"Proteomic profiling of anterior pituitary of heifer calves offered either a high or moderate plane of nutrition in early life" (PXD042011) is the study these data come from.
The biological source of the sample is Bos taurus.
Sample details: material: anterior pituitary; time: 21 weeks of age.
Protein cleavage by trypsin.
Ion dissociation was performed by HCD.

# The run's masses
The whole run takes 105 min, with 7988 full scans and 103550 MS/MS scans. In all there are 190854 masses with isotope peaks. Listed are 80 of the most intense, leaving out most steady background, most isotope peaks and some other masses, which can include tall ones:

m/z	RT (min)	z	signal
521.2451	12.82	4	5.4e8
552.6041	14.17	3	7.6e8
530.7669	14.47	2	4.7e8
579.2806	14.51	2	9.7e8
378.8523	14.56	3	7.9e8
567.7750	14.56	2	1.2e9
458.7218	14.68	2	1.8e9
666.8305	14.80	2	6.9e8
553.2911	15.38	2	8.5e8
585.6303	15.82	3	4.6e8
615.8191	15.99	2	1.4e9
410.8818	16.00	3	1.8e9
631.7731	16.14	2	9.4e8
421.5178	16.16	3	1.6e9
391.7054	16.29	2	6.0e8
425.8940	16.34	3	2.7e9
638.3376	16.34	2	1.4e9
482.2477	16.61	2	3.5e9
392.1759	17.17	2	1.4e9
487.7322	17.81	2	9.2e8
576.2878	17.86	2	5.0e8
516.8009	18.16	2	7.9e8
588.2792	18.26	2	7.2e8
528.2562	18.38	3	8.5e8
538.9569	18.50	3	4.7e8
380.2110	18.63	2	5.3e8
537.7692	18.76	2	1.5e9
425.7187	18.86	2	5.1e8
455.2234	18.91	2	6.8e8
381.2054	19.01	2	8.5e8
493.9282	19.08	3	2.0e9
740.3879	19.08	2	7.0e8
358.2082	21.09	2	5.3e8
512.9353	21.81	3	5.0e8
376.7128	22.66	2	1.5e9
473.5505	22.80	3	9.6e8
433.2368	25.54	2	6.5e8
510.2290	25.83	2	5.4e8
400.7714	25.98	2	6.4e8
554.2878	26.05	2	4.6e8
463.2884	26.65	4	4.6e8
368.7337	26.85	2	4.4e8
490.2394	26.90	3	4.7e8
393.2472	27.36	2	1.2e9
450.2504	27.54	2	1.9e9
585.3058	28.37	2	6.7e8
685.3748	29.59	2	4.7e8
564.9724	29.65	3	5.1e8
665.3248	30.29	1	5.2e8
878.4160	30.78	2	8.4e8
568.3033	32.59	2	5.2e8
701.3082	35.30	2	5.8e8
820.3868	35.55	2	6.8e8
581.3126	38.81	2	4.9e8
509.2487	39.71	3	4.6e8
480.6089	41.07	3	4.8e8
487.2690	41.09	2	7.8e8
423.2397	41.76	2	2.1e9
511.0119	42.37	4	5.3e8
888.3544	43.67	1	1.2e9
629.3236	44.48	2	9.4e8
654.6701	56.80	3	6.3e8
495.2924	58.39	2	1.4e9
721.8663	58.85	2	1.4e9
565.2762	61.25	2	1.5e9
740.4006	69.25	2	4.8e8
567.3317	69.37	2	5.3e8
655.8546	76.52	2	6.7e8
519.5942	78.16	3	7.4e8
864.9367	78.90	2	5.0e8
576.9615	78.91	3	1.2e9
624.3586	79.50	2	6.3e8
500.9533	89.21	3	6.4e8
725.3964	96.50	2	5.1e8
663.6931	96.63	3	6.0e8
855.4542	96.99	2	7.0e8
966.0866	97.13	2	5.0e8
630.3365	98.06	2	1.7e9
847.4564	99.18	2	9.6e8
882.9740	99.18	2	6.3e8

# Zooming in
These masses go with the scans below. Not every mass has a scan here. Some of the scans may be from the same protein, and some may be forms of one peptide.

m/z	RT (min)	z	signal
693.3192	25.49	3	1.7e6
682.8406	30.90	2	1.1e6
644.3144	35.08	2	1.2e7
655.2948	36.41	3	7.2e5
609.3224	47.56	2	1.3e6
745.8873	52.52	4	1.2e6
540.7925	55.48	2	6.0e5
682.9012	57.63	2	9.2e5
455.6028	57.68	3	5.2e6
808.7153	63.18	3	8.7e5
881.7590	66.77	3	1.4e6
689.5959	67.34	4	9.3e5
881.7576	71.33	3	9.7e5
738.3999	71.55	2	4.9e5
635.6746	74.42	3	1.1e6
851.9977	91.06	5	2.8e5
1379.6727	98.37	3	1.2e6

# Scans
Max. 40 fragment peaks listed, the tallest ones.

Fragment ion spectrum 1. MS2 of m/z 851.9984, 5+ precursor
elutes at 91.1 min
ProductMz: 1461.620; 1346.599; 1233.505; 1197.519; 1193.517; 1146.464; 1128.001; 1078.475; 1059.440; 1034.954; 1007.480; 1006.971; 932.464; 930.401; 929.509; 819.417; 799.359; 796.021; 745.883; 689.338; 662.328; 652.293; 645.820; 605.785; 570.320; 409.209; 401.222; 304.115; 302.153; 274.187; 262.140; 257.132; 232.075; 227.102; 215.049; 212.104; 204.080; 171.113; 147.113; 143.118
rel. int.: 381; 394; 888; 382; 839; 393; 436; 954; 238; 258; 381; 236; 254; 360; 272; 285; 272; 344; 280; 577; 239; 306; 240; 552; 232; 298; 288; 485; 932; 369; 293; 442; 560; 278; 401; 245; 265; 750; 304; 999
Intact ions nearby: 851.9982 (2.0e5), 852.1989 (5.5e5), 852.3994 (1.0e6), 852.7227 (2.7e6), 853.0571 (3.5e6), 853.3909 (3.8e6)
Ions assigned: y2+ at 274.187; y11++ at 645.820; y12++ at 689.338; y13++ at 745.883; y14++ at 819.417; y16++ at 932.464; b2+ at 232.075; a2+ at 204.080
Likeliest peptide: AC[Carbamidomethyl]ADGGANHLYDVTEGERESFLPEFISGDFDSIRPEVR
Certainty: possible, 60%
Competing matches: none in contention

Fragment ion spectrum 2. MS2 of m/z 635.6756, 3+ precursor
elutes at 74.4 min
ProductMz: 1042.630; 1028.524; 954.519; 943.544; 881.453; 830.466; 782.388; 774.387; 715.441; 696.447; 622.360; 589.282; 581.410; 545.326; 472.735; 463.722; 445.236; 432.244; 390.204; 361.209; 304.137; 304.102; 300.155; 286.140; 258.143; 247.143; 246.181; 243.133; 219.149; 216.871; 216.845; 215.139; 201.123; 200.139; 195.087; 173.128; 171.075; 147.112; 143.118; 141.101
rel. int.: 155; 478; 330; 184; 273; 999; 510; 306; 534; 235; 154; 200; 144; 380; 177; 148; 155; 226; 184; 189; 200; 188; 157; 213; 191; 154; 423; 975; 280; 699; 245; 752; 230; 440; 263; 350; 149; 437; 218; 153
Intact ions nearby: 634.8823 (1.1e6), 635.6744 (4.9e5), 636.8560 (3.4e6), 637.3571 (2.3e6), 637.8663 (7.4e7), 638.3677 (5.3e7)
Ions assigned: y1+ at 147.112; y2+ at 246.181; y3+ at 361.209; y4+ at 432.244; y5+ at 545.326; y7+ at 715.441; y8+ at 830.466; y9+ at 943.544; b2+ at 195.087; b4+ at 445.236; b7+ at 774.387; b9-H2O++ at 472.735; internal IDG at 286.140; internal LAD at 300.155
Likeliest peptide: GHLHSLETSIDGILADVK
Certainty: confident, 99%
Competing matches: none in contention

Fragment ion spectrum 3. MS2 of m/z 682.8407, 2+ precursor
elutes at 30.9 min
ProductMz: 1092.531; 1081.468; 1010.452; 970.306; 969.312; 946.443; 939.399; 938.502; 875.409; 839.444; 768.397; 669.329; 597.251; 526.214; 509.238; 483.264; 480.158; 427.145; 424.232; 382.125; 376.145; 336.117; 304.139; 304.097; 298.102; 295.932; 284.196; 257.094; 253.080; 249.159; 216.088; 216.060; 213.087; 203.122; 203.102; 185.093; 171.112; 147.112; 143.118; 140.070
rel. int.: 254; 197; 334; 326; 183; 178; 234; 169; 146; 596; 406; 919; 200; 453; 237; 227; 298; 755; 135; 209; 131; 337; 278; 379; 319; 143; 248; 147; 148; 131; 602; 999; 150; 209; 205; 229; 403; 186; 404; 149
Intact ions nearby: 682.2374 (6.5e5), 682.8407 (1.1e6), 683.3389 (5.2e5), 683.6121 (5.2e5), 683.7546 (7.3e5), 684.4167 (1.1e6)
Ions assigned: y1+ at 147.112; y5+ at 509.238; y9+ at 939.399; y10+ at 1010.452; b2+ at 171.112; b3+ at 284.196; y9-CH4SO+ at 875.409; y10-CH4SO+ at 946.443; a2+ at 143.118
Likeliest peptide: GILAADESVGSM[Oxidation]AK
Certainty: probable, 90%
Competing matches: none in contention

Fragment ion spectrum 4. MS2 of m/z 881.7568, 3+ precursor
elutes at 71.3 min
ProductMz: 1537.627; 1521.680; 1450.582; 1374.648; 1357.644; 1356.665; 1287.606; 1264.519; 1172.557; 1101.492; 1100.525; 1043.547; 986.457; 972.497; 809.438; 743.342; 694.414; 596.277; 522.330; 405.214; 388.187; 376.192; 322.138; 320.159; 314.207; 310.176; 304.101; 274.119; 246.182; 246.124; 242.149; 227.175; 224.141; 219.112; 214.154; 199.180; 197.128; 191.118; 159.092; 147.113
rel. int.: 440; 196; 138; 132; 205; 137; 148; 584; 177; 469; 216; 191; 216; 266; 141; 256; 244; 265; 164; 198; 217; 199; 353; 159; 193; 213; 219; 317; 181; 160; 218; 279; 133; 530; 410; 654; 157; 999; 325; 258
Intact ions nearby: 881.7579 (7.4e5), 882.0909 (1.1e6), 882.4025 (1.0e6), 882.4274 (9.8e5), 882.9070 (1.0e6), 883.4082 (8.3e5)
Ions assigned: y1+ at 147.113; y2+ at 246.182; y4+ at 522.330; y6+ at 694.414; y7+ at 809.438; y8+ at 972.497; y9+ at 1043.547; y11+ at 1374.648; b2+ at 219.112; b3+ at 320.159; y11-H2O+ at 1356.665; y11-NH3+ at 1357.644; a2+ at 191.118; internal TGY at 322.138; imm(W) at 159.092
Likeliest peptide: AFTGYLGTDQSKW[Oxidation]EAYDATYLVK
Certainty: possible, 40%
Competing matches: none in contention

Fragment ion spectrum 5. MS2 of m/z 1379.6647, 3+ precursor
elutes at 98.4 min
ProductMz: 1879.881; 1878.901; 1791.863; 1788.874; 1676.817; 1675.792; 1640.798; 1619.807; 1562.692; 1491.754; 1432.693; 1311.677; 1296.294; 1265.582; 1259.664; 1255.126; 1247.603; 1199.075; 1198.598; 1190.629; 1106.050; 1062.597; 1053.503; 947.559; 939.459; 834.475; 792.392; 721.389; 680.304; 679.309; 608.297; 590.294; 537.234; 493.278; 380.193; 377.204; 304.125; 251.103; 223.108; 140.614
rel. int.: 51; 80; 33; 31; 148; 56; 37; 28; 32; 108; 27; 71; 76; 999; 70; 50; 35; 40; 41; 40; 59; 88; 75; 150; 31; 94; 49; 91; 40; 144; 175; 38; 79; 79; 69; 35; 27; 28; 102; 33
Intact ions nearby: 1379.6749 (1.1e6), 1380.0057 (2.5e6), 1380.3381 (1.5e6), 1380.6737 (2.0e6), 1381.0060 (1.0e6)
Ions assigned: y3+ at 377.204; y4+ at 537.234; y6+ at 679.309; y7+ at 792.392; y8+ at 939.459; y9+ at 1053.503; y11+ at 1265.582; y13+ at 1491.754; y14+ at 1619.807; y15+ at 1676.817; y16+ at 1791.863; y17+ at 1878.901; b2+ at 251.103; a2+ at 223.108; internal PGPQ at 380.193; internal PGPQL at 493.278
Likeliest peptide: SYPGPQLDILIDQGKEDEFLSDGQLLPDNFIAAC[Carbamidomethyl]TEK
Certainty: probable, 90%
Competing matches: none in contention

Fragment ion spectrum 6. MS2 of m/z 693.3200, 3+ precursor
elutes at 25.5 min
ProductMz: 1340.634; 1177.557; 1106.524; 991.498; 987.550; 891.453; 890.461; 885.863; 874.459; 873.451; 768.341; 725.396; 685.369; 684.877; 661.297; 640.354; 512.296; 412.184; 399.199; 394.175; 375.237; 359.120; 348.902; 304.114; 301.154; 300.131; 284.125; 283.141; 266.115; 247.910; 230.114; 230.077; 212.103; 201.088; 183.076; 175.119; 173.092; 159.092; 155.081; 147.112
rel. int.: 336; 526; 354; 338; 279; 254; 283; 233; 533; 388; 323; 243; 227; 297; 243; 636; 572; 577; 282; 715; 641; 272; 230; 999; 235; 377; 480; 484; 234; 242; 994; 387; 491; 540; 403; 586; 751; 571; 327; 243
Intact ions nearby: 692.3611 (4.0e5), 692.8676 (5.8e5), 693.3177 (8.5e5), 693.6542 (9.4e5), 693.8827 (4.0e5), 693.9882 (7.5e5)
Ions assigned: y1+ at 175.119; y3+ at 375.237; y4+ at 512.296; y5+ at 640.354; y7+ at 890.461; y8+ at 991.498; y9+ at 1106.524; y10+ at 1177.557; y13++ at 768.341; b2+ at 201.088; b2-H2O+ at 183.076; b3-H2O+ at 284.125; b4-H2O+ at 412.184; a2+ at 173.092; internal TQ-H2O at 212.103; internal DN at 230.077; internal TQ at 230.114; internal ATQ-H2O at 283.141; internal ATQ at 301.154; internal DTS at 304.114; internal DNE at 359.120
Likeliest peptide: EATQIDNEADTSYQHSLR
Certainty: confident, 99%
Competing matches: none in contention

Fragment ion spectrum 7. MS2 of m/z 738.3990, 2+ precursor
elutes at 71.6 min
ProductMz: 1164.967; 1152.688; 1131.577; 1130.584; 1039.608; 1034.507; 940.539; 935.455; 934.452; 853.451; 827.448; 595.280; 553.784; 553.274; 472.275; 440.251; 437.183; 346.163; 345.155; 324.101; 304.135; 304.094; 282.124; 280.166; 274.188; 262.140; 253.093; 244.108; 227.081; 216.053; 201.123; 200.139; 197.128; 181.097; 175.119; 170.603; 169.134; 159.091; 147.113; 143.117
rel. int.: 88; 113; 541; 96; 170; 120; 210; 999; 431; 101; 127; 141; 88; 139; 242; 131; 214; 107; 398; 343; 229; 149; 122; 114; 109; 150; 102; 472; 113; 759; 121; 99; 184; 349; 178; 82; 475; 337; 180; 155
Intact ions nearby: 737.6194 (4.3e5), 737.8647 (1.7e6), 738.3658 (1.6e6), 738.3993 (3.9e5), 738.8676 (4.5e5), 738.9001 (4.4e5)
Ions assigned: y1+ at 147.113; y2+ at 262.140; y4+ at 472.275; y7+ at 827.448; y8+ at 940.539; y9+ at 1039.608; y10+ at 1152.688; b2+ at 324.101; b3+ at 437.183
Likeliest peptide: YC[Carbamidomethyl]LVILNQPLDK
Certainty: confident, 99%
Competing matches: none in contention

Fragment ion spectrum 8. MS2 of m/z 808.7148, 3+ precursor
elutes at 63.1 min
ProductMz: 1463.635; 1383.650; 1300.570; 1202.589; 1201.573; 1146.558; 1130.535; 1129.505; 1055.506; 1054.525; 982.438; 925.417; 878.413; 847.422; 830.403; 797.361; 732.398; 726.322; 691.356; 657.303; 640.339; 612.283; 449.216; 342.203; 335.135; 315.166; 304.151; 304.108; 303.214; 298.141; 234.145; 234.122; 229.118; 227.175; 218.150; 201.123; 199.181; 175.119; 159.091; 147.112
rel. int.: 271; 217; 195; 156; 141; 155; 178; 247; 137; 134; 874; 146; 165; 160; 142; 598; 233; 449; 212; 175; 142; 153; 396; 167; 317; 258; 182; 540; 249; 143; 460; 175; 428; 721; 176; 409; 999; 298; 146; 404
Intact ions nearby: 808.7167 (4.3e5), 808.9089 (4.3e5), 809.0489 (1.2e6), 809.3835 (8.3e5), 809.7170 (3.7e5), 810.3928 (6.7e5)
Ions assigned: y1+ at 147.112; y2+ at 218.150; y4+ at 449.216; y5+ at 612.283; y6+ at 726.322; y7+ at 797.361; y8+ at 925.417; y9+ at 982.438; y10+ at 1129.505; y12+ at 1300.570; y13+ at 1463.635; b2+ at 227.175; y2-NH3+ at 201.123; b9-H2O+ at 830.403; a2+ at 199.181; internal YGN at 335.135
Likeliest peptide: IIMTSSASGIYGNFGQANYC[Carbamidomethyl]AAK
Certainty: confident, 99%
Competing matches: none in contention

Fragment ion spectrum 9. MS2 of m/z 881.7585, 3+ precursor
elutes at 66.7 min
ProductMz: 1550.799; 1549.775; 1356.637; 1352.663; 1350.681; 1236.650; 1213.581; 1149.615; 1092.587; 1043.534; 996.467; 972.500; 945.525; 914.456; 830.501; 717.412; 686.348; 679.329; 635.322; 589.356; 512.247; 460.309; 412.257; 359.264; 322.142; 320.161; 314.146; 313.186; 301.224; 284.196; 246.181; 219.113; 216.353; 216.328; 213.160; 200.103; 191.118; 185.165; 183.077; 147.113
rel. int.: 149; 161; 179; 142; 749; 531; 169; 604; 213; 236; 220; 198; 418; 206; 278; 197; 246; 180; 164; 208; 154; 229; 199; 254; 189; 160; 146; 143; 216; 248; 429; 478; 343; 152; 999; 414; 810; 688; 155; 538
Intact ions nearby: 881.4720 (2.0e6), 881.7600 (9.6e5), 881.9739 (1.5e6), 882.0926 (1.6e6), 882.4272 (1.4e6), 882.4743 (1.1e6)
Ions assigned: y1+ at 147.113; y2+ at 246.181; y3+ at 359.264; y8+ at 972.500; y9+ at 1043.534; b2+ at 219.113; b3+ at 320.161; y11-H2O+ at 1356.637; b6-H2O+ at 635.322; a2+ at 191.118; internal TGY at 322.142
Likeliest peptide: AFTGYLGTDQSKW[Oxidation]EAYDATYLVK
Certainty: unlikely, 35%
Competing matches: none in contention

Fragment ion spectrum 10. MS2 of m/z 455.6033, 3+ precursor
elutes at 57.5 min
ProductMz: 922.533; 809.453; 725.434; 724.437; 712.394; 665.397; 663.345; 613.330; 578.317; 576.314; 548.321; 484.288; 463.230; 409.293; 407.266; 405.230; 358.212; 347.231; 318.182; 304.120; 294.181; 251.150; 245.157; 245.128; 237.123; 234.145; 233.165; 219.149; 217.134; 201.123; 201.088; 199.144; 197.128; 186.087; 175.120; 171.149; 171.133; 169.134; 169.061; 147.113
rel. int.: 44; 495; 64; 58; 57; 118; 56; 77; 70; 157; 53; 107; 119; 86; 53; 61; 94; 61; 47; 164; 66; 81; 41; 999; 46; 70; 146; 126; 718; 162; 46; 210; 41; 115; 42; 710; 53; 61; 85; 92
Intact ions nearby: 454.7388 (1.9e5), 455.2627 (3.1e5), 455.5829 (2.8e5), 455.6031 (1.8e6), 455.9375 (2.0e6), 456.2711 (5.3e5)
Ions assigned: y1+ at 147.113; y2+ at 234.145; y3+ at 347.231; y4+ at 484.288; y5+ at 613.330; y6+ at 712.394; y7+ at 809.453; y7++ at 405.230; y8+ at 922.533; b2+ at 199.144; a2+ at 171.149; internal PFI at 358.212; internal PVEH at 463.230; internal PVEHI at 576.314; internal PVEHIS at 663.345
Likeliest peptide: VVPFIPVEHISK
Certainty: confident, 99%
Competing matches: none in contention

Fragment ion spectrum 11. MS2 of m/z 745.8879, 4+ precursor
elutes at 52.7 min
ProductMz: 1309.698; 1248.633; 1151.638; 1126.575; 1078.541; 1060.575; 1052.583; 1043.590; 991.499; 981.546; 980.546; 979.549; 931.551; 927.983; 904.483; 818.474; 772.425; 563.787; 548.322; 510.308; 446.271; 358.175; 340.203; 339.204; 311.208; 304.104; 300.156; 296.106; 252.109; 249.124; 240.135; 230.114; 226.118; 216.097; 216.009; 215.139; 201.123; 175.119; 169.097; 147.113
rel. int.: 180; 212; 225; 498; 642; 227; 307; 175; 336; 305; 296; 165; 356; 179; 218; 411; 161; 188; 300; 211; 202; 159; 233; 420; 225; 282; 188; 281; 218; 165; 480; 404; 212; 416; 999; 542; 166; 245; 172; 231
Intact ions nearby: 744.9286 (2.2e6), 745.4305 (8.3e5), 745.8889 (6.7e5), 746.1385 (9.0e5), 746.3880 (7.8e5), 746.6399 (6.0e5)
Ions assigned: y1+ at 147.113; y7+ at 772.425; y10+ at 1126.575; y10++ at 563.787; b3+ at 340.203; b5+ at 510.308; b18++ at 927.983; b2-NH3+ at 226.118
Likeliest peptide: NKPLGPAGSENEIPTHVLPPC[Carbamidomethyl]ANLQAQK
Certainty: possible, 60%
Competing matches: none in contention

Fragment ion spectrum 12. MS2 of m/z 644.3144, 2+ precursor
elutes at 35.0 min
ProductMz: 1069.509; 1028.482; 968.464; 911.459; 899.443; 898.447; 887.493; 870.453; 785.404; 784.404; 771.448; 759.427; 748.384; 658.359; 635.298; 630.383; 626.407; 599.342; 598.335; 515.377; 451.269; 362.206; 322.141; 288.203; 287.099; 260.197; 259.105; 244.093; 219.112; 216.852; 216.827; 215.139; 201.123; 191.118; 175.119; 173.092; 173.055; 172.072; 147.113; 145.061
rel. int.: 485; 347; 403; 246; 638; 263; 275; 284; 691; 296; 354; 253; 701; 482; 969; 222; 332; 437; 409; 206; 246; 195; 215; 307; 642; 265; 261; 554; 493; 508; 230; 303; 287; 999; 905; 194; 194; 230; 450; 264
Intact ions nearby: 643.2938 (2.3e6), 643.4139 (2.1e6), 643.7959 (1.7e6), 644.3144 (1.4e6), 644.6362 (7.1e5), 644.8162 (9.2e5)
Ions assigned: y1+ at 147.113; y3+ at 362.206; y6+ at 635.298; y7+ at 748.384; y8+ at 911.459; y9+ at 968.464; y10+ at 1069.509; b2+ at 219.112; a2+ at 191.118; internal TGY at 322.141
Likeliest peptide: AFTGYLGTDQSK
Certainty: confident, 99%
Competing matches: none in contention
Likely also present: SGNENGEFYLR, charge 2, m/z 643.30; its peaks: b2+ at 145.061; y1+ at 175.119; b3+ at 259.105; y2+ at 288.203; y3+ at 451.269; y4+ at 598.335; y7+ at 898.447

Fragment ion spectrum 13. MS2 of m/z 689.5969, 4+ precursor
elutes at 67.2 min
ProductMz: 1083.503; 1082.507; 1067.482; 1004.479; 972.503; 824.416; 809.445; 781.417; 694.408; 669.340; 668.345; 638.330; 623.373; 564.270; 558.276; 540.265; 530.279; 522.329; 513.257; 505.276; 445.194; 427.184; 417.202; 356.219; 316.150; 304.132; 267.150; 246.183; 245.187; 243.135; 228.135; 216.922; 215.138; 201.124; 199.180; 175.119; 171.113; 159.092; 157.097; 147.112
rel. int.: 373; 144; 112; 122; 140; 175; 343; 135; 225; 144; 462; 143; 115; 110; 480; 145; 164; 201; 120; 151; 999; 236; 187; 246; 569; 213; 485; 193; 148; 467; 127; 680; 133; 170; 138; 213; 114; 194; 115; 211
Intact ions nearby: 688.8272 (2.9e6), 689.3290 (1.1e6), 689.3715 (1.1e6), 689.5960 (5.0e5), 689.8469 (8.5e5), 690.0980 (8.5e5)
Ions assigned: y1+ at 147.112; y2+ at 246.183; y4+ at 522.329; y5+ at 623.373; y6+ at 694.408; y7+ at 809.445; y8+ at 972.503; b5+ at 505.276; b6+ at 668.345; b7+ at 781.417; imm(W) at 159.092
Likeliest peptide: KAFTGYLGTDQSKWEAYDATYLVK
Certainty: probable, 90%
Competing matches: none in contention

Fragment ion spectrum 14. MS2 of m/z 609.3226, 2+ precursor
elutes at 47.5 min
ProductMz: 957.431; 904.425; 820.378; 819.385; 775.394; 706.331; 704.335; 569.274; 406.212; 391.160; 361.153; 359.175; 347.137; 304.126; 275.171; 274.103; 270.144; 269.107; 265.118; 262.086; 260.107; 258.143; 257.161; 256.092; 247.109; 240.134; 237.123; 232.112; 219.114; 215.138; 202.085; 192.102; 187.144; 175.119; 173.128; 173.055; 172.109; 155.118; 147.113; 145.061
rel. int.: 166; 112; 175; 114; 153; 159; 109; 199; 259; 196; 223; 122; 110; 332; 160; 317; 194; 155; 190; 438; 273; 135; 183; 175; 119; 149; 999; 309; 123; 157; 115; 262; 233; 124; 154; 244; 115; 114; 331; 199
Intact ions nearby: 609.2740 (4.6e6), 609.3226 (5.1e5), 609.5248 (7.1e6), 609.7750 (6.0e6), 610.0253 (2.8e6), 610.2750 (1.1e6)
Ions assigned: y1+ at 175.119; y7+ at 775.394; y8+ at 904.425; a2+ at 173.128
Likeliest peptide: LSLEESEAALR
Certainty: probable, 90%
Competing matches: none in contention

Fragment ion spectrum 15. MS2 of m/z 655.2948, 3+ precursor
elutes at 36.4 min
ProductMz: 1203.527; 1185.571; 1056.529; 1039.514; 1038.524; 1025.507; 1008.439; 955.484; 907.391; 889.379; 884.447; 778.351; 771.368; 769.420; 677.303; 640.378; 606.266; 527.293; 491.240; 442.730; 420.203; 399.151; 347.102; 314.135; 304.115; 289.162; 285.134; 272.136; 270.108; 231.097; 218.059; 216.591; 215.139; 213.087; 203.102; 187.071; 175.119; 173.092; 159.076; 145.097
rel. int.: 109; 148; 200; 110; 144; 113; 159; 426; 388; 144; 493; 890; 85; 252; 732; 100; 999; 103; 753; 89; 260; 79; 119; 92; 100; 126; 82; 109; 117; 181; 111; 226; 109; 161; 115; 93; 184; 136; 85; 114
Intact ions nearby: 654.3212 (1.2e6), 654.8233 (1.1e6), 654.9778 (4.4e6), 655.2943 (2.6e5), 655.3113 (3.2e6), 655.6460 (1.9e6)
Ions assigned: y10+ at 1203.527; b2+ at 218.059; b3+ at 347.102; b12++ at 677.303
Likeliest peptide: GC[Carbamidomethyl]EIISTPDQDHTDFTK
Certainty: probable, 90%
Competing matches: none in contention
Likely also present: LQRELEDATETADAMNR, charge 3, m/z 654.98; its peaks: y1+ at 175.119; y2+ at 289.162; y3+ at 420.203; y4+ at 491.240; b4+ at 527.293; y5+ at 606.266; b5+ at 640.378; b6+ at 769.420; y7+ at 778.351; b7+ at 884.447; y8+ at 907.391; b8+ at 955.484; y9+ at 1008.439; b9+ at 1056.529; b10+ at 1185.571

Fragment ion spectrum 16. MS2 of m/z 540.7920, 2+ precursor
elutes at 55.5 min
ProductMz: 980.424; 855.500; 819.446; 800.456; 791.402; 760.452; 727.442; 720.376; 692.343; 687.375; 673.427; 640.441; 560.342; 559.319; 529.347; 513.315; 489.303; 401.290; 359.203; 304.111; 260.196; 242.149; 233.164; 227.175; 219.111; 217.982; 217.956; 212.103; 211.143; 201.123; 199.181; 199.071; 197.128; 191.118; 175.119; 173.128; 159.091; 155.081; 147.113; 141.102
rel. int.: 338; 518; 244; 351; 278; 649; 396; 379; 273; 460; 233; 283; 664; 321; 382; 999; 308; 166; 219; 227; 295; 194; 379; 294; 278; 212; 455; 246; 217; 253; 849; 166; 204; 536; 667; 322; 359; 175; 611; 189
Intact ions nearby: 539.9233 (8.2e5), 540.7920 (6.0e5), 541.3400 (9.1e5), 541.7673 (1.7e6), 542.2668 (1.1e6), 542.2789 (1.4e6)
Ions assigned: y1+ at 147.113; y2+ at 260.196; y4+ at 489.303; y5+ at 560.342; y6+ at 673.427; y7+ at 760.452
Likeliest peptide: DGFSLATQLK isolated at M+1
Certainty: confident, 99%
Competing matches: none in contention

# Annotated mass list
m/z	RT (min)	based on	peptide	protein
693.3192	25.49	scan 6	EATQIDNEADTSYQHSLR	LAMC2
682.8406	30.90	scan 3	GILAADESVGSM[Oxidation]AK	ALDOC
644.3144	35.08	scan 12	AFTGYLGTDQSK	ESD
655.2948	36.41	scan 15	GC[Carbamidomethyl]EIISTPDQDHTDFTK	TPK1
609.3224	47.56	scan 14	LSLEESEAALR	LAMC2
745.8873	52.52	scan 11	NKPLGPAGSENEIPTHVLPPC[Carbamidomethyl]ANLQAQK (uncertain)	GFRA1, if the peptide is right
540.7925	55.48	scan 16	DGFSLATQLK isolated at M+1	MYO18A
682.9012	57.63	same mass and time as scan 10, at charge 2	VVPFIPVEHISK	GFRA1
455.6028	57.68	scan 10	VVPFIPVEHISK	GFRA1
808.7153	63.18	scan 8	IIMTSSASGIYGNFGQANYC[Carbamidomethyl]AAK	HSD17B4
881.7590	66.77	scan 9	AFTGYLGTDQSKW[Oxidation]EAYDATYLVK (only a guess)	ESD, if the peptide is right
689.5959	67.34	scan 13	KAFTGYLGTDQSKWEAYDATYLVK	ESD
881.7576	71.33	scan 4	AFTGYLGTDQSKW[Oxidation]EAYDATYLVK (only a guess)	ESD, if the peptide is right
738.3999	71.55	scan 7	YC[Carbamidomethyl]LVILNQPLDK	TPK1
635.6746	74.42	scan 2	GHLHSLETSIDGILADVK	LAMC2
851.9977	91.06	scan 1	AC[Carbamidomethyl]ADGGANHLYDVTEGERESFLPEFISGDFDSIRPEVR (uncertain)	TPK1, if the peptide is right
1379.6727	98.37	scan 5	SYPGPQLDILIDQGKEDEFLSDGQLLPDNFIAAC[Carbamidomethyl]TEK	ESD

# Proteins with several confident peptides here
- Scans 2, 6 and 14: 3 peptides of Laminin subunit gamma-2 (LAMC2, A0AAA9ST58). These scans cover residues 729-739, 832-849 and 1152-1169 of its 1191 residues.
- Scans 5, 12 and 13: 3 peptides of S-formylglutathione hydrolase (ESD, Q08E20). These scans cover residues 186-246 of its 282 residues. Scans 4 and 9 may belong here too.
- Scans 7 and 15: 2 peptides of Thiamine pyrophosphokinase 1 (TPK1, Q5E9T4). These scans cover residues 19-30 and 87-103 of its 243 residues. Scan 1 may belong here too.